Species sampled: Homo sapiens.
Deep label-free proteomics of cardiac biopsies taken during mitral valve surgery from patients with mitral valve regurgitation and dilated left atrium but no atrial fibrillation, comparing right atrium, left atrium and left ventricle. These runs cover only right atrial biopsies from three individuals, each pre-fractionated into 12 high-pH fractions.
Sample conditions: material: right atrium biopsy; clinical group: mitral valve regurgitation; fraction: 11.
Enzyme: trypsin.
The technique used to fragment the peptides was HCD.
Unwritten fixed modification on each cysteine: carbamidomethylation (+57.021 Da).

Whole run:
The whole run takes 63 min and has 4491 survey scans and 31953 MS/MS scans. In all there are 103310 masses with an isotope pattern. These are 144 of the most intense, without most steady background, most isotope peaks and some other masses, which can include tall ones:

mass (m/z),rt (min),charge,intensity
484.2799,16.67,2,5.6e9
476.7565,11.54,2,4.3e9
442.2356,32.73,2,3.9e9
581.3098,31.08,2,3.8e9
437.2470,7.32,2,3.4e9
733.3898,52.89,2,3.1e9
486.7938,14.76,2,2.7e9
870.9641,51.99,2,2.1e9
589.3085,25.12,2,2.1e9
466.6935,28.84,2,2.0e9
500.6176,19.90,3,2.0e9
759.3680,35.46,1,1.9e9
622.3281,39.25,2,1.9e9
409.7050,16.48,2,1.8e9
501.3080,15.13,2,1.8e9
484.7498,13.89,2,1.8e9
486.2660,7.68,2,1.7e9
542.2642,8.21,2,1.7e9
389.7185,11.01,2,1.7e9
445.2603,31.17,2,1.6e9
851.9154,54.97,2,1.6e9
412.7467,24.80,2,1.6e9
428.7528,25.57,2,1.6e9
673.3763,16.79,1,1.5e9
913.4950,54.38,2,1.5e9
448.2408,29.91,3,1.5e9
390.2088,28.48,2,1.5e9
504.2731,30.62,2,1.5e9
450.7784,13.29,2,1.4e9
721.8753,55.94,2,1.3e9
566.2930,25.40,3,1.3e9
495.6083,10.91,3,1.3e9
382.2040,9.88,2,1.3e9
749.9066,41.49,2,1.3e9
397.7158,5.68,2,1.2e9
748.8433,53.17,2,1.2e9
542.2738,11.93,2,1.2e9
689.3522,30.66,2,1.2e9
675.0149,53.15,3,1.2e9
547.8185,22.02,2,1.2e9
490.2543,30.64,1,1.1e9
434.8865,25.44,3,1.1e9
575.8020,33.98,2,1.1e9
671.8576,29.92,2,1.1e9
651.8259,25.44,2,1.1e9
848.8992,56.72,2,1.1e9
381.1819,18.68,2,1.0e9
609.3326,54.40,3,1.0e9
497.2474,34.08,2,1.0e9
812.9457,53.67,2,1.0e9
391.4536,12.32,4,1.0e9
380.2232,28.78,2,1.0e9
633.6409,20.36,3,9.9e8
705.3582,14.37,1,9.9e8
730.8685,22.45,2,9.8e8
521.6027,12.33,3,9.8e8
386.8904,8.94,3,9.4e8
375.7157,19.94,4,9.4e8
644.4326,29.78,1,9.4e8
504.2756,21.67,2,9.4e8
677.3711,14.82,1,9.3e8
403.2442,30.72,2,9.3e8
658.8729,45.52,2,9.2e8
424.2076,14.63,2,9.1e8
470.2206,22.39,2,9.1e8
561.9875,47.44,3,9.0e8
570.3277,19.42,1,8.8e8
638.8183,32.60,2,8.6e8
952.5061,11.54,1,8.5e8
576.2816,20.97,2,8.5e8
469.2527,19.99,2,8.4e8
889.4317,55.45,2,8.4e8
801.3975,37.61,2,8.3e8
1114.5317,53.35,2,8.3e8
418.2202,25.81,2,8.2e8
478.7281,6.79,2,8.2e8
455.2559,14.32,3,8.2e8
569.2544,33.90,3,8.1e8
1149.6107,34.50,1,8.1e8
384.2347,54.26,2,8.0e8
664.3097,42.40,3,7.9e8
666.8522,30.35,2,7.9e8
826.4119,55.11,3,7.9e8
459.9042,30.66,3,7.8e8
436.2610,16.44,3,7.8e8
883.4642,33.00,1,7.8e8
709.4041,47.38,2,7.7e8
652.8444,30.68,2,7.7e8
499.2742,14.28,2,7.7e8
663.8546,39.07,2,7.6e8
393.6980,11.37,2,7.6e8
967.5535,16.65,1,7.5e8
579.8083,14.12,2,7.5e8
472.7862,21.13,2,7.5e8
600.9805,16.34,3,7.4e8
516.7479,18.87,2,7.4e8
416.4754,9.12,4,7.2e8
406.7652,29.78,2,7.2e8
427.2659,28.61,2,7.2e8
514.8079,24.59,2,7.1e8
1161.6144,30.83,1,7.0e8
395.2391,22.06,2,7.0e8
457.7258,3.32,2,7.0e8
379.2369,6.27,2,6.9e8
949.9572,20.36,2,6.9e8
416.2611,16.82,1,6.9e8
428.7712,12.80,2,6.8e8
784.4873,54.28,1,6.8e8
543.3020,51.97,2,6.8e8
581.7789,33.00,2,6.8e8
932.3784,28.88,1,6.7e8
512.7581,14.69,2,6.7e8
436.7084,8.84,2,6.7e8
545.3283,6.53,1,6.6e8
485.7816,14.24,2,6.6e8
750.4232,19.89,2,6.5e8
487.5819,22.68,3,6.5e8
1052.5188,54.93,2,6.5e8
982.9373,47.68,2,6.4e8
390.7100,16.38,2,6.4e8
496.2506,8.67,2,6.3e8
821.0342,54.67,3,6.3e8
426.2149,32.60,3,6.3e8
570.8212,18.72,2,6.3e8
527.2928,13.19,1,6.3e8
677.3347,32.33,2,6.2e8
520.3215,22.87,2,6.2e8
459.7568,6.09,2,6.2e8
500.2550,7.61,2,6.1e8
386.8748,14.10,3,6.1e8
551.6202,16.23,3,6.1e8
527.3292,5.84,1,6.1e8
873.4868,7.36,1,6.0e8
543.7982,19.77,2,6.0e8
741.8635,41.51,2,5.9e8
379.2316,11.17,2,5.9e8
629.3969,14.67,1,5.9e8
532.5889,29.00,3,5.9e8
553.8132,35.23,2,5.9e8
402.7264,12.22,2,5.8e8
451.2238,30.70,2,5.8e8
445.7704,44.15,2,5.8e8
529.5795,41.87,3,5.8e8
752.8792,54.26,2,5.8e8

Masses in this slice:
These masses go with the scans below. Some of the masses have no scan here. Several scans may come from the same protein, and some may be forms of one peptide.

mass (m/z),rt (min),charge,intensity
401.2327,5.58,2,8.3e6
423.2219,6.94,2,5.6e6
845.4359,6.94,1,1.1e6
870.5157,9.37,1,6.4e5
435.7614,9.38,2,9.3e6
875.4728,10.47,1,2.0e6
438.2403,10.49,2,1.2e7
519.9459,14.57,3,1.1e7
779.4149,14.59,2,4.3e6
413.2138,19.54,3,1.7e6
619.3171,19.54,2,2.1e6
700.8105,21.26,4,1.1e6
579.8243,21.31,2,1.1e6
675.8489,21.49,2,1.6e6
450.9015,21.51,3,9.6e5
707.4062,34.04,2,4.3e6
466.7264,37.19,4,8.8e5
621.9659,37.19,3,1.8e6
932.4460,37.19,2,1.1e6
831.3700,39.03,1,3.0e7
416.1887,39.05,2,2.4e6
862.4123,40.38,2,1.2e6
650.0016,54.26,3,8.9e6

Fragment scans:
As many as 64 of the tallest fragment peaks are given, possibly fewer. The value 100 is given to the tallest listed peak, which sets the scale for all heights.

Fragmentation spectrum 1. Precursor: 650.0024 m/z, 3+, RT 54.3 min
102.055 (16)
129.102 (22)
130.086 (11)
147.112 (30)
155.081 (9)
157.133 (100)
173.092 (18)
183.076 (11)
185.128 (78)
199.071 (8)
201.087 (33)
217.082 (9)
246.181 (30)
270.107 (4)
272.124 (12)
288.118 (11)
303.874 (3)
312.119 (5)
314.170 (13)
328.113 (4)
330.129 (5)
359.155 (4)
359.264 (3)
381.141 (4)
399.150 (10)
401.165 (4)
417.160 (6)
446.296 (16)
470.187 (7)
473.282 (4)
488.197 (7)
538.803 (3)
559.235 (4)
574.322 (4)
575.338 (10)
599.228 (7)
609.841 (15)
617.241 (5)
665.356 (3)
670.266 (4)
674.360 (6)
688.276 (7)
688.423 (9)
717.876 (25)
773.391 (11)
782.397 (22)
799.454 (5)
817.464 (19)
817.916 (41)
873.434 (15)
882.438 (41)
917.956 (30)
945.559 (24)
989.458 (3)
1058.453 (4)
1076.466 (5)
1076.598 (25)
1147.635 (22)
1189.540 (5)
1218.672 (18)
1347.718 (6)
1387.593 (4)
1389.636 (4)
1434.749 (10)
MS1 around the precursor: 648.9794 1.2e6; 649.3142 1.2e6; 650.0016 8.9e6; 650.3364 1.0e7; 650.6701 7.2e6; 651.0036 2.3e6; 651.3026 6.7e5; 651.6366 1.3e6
Best candidate: LAEAESEAAMKEIESIVK
Reliability: very high, 99%
What each peak is: 147.112 (y1), 246.181 (y2), 359.264 (y3), 446.296 (y4), 575.338 (y5), 688.423 (y6), 817.464 (y7), 945.559 (y8), 473.282 (y8^2), 1076.598 (y9), 538.803 (y9^2), 1147.635 (y10), 574.322 (y10^2), 1218.672 (y11), 609.841 (y11^2), 1347.718 (y12), 674.360 (y12^2), 1434.749 (y13), 717.876 (y13^2), 782.397 (y14^2), 817.916 (y15^2), 882.438 (y16^2), 917.956 (y17^2), 185.128 (b2), 314.170 (b3), 129.102 (y1-18), 130.086 (y1-17), 799.454 (y7-18), 665.356 (y12-18^2), 773.391 (y14-18^2), 873.434 (y16-18^2), 157.133 (a2), 173.092 (int AE-28), 183.076 (int AE-18), 199.071 (int ES-18), 201.087 (int AE), 217.082 (int ES), 270.107 (int AES-18), 272.124 (int AEA), 288.118 (int AES), 312.119 (int EAE-18), 330.129 (int EAE), 359.155 (int SEAA), 401.165 (int AEAE), 417.160 (int EAES), 102.055 (E immonium)

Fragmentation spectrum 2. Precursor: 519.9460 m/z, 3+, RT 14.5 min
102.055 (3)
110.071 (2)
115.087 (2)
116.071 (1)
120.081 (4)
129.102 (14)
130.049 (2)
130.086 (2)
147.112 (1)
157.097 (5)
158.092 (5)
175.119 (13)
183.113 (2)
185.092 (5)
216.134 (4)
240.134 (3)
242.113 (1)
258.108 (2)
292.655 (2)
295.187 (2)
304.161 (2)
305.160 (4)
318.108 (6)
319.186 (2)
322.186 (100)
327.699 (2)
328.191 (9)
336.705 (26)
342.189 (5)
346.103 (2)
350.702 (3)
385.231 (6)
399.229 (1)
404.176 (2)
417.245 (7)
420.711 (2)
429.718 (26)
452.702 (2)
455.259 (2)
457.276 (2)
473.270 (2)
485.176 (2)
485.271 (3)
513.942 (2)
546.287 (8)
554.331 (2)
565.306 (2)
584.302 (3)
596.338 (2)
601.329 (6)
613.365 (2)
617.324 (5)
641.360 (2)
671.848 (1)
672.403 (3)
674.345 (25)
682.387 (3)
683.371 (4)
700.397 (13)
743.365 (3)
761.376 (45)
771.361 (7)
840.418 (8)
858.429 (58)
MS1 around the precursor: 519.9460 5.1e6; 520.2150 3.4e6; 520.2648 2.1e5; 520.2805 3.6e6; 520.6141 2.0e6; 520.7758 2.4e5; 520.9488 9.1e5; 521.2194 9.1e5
Best candidate: SKKEQVPSGAELER
Reliability: very high, 98%
What each peak is: 175.119 (y1), 304.161 (y2), 417.245 (y3), 546.287 (y4), 617.324 (y5), 674.345 (y6), 761.376 (y7), 858.429 (y8), 429.718 (y8^2), 671.848 (y12^2), 216.134 (b2), 473.270 (b4), 601.329 (b5), 700.397 (b6), 350.702 (b6^2), 399.229 (b7^2), 158.092 (y1-17), 743.365 (y7-18), 840.418 (y8-18), 420.711 (y8-18^2), 455.259 (b4-18), 584.302 (b5-17), 292.655 (b5-17^2), 682.387 (b6-18), 683.371 (b6-17), 342.189 (b6-17^2), 672.403 (a6), 513.942 (prec-18^3), 157.097 (int PS-28), 185.092 (int PS), 242.113 (int PSG), 258.108 (int EQ), 485.271 (int KEQV), 102.055 (E immonium)

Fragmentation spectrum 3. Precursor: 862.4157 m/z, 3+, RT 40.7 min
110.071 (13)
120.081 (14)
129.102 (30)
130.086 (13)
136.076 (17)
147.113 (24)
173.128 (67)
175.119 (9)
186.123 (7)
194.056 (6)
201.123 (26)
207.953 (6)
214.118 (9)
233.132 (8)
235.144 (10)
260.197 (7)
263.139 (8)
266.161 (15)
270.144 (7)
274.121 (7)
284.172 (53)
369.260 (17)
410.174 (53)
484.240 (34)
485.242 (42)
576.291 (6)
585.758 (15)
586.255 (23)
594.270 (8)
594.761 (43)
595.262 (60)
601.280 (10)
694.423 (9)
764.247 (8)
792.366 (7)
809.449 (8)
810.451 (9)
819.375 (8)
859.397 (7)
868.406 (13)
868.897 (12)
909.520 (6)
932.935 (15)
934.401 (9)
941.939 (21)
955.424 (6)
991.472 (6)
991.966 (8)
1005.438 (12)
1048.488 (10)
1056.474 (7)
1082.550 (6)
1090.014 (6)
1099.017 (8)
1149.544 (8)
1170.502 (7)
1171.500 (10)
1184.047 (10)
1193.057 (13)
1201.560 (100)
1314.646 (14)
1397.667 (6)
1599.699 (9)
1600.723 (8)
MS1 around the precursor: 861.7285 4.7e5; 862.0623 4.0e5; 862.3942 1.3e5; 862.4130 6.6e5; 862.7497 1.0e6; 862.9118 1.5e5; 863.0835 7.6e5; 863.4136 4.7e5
Best candidate: SLSTTNVFACSDRPTVIYSSN[Deamidated]HK
Reliability: moderate, 80%
What each peak is: 147.113 (y1), 284.172 (y2), 868.406 (y15^2), 941.939 (y16^2), 991.472 (y17^2), 1048.488 (y18^2), 1099.017 (y19^2), 1149.544 (y20^2), 1193.057 (y21^2), 201.123 (b2), 819.375 (b15^2), 129.102 (y1-18), 130.086 (y1-17), 266.161 (y2-18), 859.397 (y15-18^2), 932.935 (y16-18^2), 1090.014 (y19-18^2), 1184.047 (y21-18^2), 270.144 (b3-18), 173.128 (a2), 110.071 (H immonium), 120.081 (F immonium), 136.076 (Y immonium), 991.966 (y17^2 iso1)

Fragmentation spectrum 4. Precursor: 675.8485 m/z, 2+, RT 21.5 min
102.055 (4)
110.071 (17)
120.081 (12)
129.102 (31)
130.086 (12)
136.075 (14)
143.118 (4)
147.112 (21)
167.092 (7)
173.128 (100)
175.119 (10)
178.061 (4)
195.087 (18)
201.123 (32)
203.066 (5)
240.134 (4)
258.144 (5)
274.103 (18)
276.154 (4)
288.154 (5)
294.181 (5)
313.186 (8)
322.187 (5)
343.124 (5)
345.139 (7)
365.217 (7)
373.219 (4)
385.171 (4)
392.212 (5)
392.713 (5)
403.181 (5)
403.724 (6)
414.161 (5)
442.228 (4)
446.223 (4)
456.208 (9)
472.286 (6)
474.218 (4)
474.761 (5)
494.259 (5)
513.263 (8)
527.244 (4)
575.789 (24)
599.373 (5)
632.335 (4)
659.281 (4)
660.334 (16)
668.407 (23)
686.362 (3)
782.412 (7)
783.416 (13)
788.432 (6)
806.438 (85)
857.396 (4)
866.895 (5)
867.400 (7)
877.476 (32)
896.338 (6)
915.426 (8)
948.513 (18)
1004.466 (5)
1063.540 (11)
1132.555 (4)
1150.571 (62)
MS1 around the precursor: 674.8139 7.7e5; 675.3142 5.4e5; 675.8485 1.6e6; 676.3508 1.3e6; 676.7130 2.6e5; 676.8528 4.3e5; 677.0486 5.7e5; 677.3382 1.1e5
Best candidate: SISN[Deamidated]AAPSKEAFK
Reliability: very high, 99%
What each peak is: 147.112 (y1), 294.181 (y2), 365.217 (y3), 494.259 (y4), 806.438 (y7), 403.724 (y7^2), 877.476 (y8), 948.513 (y9), 474.761 (y9^2), 1063.540 (y10), 1150.571 (y11), 575.789 (y11^2), 632.335 (y12^2), 201.123 (b2), 288.154 (b3), 403.181 (b4), 474.218 (b5), 129.102 (y1-18), 130.086 (y1-17), 788.432 (y7-18), 1132.555 (y11-18), 385.171 (b4-18), 456.208 (b5-18), 527.244 (b6-18), 173.128 (a2), 446.223 (a5), 203.066 (int SN[Deamidated]), 240.134 (int AAP), 258.144 (int KE), 274.103 (int SN[Deamidated]A), 313.186 (int PSK), 345.139 (int SN[Deamidated]AA), 442.228 (int PSKE), 513.263 (int PSKEA), 660.334 (int PSKEAF), 102.055 (E immonium), 120.081 (F immonium)

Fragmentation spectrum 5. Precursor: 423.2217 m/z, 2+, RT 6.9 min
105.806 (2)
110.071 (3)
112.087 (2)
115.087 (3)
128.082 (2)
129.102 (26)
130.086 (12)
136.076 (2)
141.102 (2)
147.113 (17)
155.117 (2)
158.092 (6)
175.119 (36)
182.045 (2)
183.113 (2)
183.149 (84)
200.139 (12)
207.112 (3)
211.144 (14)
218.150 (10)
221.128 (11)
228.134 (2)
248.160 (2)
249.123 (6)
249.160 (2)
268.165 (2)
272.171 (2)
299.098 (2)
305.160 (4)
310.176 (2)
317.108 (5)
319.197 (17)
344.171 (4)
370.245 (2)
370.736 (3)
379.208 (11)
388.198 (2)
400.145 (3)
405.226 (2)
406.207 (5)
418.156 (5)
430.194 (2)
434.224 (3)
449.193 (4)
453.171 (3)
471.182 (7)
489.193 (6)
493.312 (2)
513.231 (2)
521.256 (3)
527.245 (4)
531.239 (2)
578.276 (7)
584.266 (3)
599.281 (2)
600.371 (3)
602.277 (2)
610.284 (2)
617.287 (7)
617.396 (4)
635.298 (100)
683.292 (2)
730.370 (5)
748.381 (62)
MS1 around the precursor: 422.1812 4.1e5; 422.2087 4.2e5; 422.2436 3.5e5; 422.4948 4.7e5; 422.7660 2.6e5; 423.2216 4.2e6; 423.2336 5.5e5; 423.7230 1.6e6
Best candidate: PLGGSDTAK
Reliability: very high, 99%
What each peak is: 147.113 (y1), 218.150 (y2), 319.197 (y3), 434.224 (y4), 521.256 (y5), 578.276 (y6), 635.298 (y7), 748.381 (y8), 211.144 (b2), 268.165 (b3), 527.245 (b6), 129.102 (y1-18), 130.086 (y1-17), 200.139 (y2-18), 617.287 (y7-18), 730.370 (y8-18), 610.284 (b7-18), 183.149 (a2), 228.134 (int LGG), 317.108 (int GGSD)

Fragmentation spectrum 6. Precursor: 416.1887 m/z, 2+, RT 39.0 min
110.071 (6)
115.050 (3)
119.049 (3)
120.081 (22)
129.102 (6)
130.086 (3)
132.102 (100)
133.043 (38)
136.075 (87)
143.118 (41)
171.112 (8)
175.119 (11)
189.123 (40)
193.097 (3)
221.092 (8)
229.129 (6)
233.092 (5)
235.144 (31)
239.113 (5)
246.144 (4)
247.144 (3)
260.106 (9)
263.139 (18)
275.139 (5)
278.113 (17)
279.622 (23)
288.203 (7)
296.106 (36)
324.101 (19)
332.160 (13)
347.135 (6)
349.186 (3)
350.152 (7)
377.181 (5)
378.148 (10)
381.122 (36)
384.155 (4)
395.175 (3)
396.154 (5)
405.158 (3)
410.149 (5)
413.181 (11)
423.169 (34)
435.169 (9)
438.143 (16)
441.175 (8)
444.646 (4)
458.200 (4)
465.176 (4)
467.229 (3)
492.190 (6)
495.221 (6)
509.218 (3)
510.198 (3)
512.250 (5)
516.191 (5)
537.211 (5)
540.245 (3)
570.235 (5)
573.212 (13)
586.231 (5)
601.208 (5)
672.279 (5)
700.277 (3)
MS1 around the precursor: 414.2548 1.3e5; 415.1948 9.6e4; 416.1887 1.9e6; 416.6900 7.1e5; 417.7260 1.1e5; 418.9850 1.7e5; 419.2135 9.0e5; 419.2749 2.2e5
Best candidate: YVCYGGL
Reliability: very high, 98%
What each peak is: 132.102 (y1), 189.123 (y2), 246.144 (y3), 263.139 (b2), 423.169 (b3), 586.231 (b4), 700.277 (b6), 171.112 (y2-18), 405.158 (b3-18), 235.144 (a2), 395.175 (a3), 672.279 (a6), 278.113 (int YGG), 381.122 (int CYG), 438.143 (int CYGG), 133.043 (C(cam) immonium), 136.075 (Y immonium)

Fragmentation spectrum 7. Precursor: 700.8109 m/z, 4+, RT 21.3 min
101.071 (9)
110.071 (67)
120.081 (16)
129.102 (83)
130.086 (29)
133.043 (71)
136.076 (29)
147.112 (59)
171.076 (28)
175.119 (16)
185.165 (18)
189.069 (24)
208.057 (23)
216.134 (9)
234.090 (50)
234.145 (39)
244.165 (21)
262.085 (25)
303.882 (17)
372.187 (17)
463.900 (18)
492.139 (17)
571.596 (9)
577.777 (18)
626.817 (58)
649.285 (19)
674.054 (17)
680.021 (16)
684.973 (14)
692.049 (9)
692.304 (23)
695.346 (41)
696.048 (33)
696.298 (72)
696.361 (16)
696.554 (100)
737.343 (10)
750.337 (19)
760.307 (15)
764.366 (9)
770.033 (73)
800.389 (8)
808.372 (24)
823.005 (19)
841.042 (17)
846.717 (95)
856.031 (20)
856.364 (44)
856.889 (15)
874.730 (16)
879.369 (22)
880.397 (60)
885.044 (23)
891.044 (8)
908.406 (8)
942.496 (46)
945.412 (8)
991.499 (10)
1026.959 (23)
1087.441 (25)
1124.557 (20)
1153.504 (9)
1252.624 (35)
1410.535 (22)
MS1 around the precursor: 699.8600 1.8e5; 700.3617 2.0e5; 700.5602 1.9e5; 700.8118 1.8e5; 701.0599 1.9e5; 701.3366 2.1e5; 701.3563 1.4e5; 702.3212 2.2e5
Best candidate: CTDDVRPQDCYHGAGEQYRGTVSK selected as M+1
Reliability: very high, 99%
What each peak is: 147.112 (y1), 234.145 (y2), 1124.557 (y10), 1252.624 (y12), 626.817 (y12^2), 695.346 (y13^2), 463.900 (y13^3), 856.889 (y15^2), 571.596 (y15^3), 1026.959 (y18^2), 684.973 (y18^3), 770.033 (y20^3), 808.372 (y21^3), 846.717 (y22^3), 880.397 (y23^3), 262.085 (b2), 492.139 (b4), 1087.441 (b9), 1410.535 (b11), 823.005 (b21^3), 856.031 (b22^3), 885.044 (b23^3), 129.102 (y1-18), 130.086 (y1-17), 216.134 (y2-18), 133.043 (a1), 234.090 (a2), 696.048 (prec-18^4), 696.298 (prec-17^4), 101.071 (Q immonium), 110.071 (H immonium), 136.076 (Y immonium), 696.554 (prec-17^4 iso1), 856.364 (b22^3 iso1)

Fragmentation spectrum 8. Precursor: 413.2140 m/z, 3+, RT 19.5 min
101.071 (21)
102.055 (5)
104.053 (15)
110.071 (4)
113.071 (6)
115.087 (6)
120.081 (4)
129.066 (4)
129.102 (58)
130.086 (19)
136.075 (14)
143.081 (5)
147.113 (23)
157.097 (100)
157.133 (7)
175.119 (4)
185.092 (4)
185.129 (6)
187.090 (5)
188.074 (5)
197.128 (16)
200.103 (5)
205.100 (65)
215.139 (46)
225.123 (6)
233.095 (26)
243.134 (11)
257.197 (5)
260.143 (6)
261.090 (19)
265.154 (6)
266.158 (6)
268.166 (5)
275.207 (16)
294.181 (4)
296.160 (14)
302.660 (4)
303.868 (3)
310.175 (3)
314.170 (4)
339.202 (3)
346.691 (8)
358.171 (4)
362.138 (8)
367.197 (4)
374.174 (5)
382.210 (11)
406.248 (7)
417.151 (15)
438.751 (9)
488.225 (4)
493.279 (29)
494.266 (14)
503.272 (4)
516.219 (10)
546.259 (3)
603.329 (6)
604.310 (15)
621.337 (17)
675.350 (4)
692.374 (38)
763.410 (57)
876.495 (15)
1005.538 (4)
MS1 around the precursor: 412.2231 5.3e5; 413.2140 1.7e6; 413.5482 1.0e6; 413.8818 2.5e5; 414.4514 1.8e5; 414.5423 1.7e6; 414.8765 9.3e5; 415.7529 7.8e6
Best candidate: TMELAAQSMKK
Reliability: very high, 99%
What each peak is: 147.113 (y1), 275.207 (y2), 406.248 (y3), 493.279 (y4), 621.337 (y5), 692.374 (y6), 346.691 (y6^2), 763.410 (y7), 382.210 (y7^2), 876.495 (y8), 438.751 (y8^2), 1005.538 (y9), 503.272 (y9^2), 233.095 (b2), 362.138 (b3), 546.259 (b5), 129.102 (y1-18), 130.086 (y1-17), 257.197 (y2-18), 603.329 (y5-18), 604.310 (y5-17), 302.660 (y5-17^2), 675.350 (y6-17), 494.266 (y9-18^2), 205.100 (a2), 115.087 (int AA-28), 143.081 (int AA), 157.133 (int LA-28), 185.129 (int LA), 200.103 (int AQ), 215.139 (int EL-28), 225.123 (int EL-18), 243.134 (int EL), 260.143 (int MK), 261.090 (int ME), 296.160 (int ELA-18), 314.170 (int ELA), 358.171 (int AAQS), 374.174 (int MEL), 101.071 (Q immonium), 102.055 (E immonium), 104.053 (M immonium)

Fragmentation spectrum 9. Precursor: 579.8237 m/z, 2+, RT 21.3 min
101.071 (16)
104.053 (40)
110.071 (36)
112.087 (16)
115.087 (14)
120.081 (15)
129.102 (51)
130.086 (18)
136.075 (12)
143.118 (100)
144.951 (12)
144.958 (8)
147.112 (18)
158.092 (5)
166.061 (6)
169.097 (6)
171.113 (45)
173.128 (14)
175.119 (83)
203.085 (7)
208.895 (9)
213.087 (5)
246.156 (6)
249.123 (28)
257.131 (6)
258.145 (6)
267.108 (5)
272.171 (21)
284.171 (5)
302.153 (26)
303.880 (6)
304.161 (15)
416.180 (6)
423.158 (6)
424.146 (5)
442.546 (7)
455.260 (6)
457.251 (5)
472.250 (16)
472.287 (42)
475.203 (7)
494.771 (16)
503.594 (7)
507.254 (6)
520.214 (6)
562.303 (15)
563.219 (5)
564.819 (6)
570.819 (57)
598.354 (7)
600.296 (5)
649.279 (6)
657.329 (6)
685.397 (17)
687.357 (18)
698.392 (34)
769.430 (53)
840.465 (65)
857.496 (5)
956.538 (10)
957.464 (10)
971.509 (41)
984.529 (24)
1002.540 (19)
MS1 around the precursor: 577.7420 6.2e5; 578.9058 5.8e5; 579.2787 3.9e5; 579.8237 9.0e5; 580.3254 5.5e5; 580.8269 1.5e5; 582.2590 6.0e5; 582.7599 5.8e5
Best candidate: GIMAASRPLSR
Reliability: high, 90%
What each peak is: 175.119 (y1), 472.287 (y4), 857.496 (y8), 494.771 (y9^2), 171.113 (b2), 302.153 (b3), 687.357 (b7), 984.529 (b10), 158.092 (y1-17), 455.260 (y4-17), 698.392 (y6-17), 769.430 (y7-17), 840.465 (y8-17), 971.509 (y9-17), 143.118 (a2), 956.538 (a10), 570.819 (prec-18^2), 203.085 (int MA), 104.053 (M immonium), 112.087 (R-17 immonium)

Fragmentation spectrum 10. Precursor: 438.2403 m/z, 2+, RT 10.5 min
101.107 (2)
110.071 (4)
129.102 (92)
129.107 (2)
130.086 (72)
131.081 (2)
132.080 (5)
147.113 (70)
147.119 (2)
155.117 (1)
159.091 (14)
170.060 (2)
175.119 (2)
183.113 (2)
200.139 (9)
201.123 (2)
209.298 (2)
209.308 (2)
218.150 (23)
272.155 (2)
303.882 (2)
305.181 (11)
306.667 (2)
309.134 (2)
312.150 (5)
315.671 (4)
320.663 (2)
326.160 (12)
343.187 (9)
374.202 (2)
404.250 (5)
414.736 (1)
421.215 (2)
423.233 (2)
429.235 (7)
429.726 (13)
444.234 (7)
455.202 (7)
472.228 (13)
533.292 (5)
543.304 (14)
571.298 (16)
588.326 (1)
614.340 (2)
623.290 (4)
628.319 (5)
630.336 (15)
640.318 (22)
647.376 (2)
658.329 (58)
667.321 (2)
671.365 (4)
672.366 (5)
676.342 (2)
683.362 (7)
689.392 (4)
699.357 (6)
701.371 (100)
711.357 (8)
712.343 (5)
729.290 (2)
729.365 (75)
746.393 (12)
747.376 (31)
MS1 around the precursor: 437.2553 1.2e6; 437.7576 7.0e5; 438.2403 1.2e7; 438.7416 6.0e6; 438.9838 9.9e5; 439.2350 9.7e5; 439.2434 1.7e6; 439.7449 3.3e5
Best candidate: WREVSAK
Reliability: very high, 99%
What each peak is: 147.113 (y1), 218.150 (y2), 305.181 (y3), 404.250 (y4), 533.292 (y5), 689.392 (y6), 343.187 (b2), 472.228 (b3), 571.298 (b4), 658.329 (b5), 729.365 (b6), 129.102 (y1-18), 130.086 (y1-17), 200.139 (y2-18), 201.123 (y2-17), 672.366 (y6-17), 326.160 (b2-17), 455.202 (b3-17), 640.318 (b5-18), 320.663 (b5-18^2), 711.357 (b6-18), 712.343 (b6-17), 444.234 (a3), 543.304 (a4), 630.336 (a5), 701.371 (a6), 429.235 (prec-18^2), 429.726 (prec-17^2), 101.107 (K immonium), 159.091 (W immonium)

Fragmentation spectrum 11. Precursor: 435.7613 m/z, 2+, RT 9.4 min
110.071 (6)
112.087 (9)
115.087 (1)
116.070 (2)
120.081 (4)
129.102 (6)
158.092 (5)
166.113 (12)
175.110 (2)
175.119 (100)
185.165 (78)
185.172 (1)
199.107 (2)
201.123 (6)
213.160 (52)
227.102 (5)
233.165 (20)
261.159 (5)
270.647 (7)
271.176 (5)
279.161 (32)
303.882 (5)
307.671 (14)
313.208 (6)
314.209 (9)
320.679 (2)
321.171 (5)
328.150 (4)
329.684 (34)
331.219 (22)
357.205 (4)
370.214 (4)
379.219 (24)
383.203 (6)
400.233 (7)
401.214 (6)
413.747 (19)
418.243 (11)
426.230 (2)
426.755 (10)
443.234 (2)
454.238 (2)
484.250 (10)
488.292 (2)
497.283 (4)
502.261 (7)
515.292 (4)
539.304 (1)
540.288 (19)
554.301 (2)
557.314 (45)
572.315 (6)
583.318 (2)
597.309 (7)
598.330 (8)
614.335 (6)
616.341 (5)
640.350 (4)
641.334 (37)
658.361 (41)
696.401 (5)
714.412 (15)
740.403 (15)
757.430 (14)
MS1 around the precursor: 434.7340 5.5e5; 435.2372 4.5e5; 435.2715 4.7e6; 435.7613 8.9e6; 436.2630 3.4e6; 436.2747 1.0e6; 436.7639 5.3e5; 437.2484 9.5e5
Best candidate: IVTPERR
Reliability: very high, 98%
What each peak is: 175.119 (y1), 331.219 (y2), 557.314 (y4), 279.161 (y4^2), 658.361 (y5), 329.684 (y5^2), 757.430 (y6), 379.219 (y6^2), 213.160 (b2), 314.209 (b3), 696.401 (b6), 158.092 (y1-17), 313.208 (y2-18), 443.234 (y3-17), 539.304 (y4-18), 540.288 (y4-17), 270.647 (y4-17^2), 640.350 (y5-18), 641.334 (y5-17), 320.679 (y5-18^2), 321.171 (y5-17^2), 740.403 (y6-17), 370.214 (y6-18^2), 185.165 (a2), 426.755 (prec-18^2), 199.107 (int TP), 201.123 (int VT), 227.102 (int PE), 328.150 (int TPE), 383.203 (int PER), 484.250 (int TPER), 112.087 (R-17 immonium)

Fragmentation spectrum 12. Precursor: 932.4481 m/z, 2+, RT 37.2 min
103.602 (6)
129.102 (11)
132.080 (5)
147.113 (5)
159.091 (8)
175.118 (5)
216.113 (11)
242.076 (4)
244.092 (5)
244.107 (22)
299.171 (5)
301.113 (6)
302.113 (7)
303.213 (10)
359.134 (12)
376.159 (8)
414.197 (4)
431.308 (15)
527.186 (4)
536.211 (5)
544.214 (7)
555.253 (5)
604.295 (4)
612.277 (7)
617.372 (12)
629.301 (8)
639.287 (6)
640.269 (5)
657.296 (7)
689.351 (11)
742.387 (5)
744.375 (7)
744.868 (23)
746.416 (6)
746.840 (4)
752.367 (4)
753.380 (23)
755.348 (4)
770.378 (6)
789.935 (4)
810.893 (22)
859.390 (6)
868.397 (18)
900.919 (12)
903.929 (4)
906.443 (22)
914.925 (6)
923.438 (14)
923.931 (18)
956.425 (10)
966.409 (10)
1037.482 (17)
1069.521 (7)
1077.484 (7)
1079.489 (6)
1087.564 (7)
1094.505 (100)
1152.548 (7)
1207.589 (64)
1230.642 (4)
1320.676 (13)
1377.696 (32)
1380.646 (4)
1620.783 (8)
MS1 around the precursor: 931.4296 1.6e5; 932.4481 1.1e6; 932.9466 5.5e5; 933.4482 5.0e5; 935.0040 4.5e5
Best candidate: GWDQGLLGMCEGEKRK
Reliability: very high, 99%
What each peak is: 147.113 (y1), 303.213 (y2), 431.308 (y3), 617.372 (y5), 746.416 (y6), 906.443 (y7), 1037.482 (y8), 1094.505 (y9), 1207.589 (y10), 604.295 (y10^2), 1320.676 (y11), 1377.696 (y12), 689.351 (y12^2), 753.380 (y13^2), 1620.783 (y14), 810.893 (y14^2), 903.929 (y15^2), 244.107 (b2), 359.134 (b3), 544.214 (b5), 657.296 (b6), 770.378 (b7), 859.390 (b15^2), 129.102 (y1-18), 1077.484 (y9-17), 744.375 (y13-18^2), 744.868 (y13-17^2), 527.186 (b5-17), 639.287 (b6-18), 640.269 (b6-17), 752.367 (b7-18), 216.113 (a2), 629.301 (a6), 742.387 (a7), 923.438 (prec-18^2), 923.931 (prec-17^2), 244.092 (int DQ), 299.171 (int QGL), 301.113 (int DQG), 302.113 (int WD), 414.197 (int DQGL), 159.091 (W immonium)

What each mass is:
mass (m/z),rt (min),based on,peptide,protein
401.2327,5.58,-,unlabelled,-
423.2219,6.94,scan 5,PLGGSDTAK,VAT1
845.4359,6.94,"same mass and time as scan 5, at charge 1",PLGGSDTAK,VAT1
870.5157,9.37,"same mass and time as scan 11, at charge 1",IVTPERR,CAVIN4 (or a close relative)
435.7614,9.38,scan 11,IVTPERR,CAVIN4 (or a close relative)
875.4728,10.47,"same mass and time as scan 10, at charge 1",WREVSAK,ALDH5A1
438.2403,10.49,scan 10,WREVSAK,ALDH5A1
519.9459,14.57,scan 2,SKKEQVPSGAELER,LMO7
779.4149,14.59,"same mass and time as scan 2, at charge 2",SKKEQVPSGAELER,LMO7
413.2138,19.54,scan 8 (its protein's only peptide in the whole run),TMELAAQSMKK,CHMP4A (rests on one peptide)
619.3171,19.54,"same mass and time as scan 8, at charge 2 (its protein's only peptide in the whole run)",TMELAAQSMKK,CHMP4A (rests on one peptide)
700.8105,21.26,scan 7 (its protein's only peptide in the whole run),CTDDVRPQDCYHGAGEQYRGTVSK selected as M+1,MST1L (or a close relative) (rests on one peptide)
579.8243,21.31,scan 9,GIMAASRPLSR,FAHD1
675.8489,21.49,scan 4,SISN[Deamidated]AAPSKEAFK,CAVIN4
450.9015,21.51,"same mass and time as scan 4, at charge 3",SISN[Deamidated]AAPSKEAFK,CAVIN4
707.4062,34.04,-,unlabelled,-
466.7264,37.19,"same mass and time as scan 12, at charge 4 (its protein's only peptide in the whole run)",GWDQGLLGMCEGEKRK,FKBP2 (rests on one peptide)
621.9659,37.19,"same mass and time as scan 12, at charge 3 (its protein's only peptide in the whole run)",GWDQGLLGMCEGEKRK,FKBP2 (rests on one peptide)
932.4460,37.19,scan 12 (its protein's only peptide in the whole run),GWDQGLLGMCEGEKRK,FKBP2 (rests on one peptide)
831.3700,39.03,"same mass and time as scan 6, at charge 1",YVCYGGL,ALDH5A1
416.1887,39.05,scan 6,YVCYGGL,ALDH5A1
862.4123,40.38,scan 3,SLSTTNVFACSDRPTVIYSSN[Deamidated]HK (uncertain),"DDB1, if the peptide is right"
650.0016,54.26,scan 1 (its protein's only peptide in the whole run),LAEAESEAAMKEIESIVK,HSCB (rests on one peptide)

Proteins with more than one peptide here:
- Scans 4 and 11: 2 peptides of Caveolae-associated protein 4 (CAVIN4, Q5BKX8). These scans cover residues 225-231 and 258-270 of its 364 residues. 1 of the peptides could also come from a close relative.
- Scans 6 and 10: 2 peptides of Succinate-semialdehyde dehydrogenase, mitochondrial (ALDH5A1, P51649). These scans cover residues 112-118 and 529-535 of its 535 residues.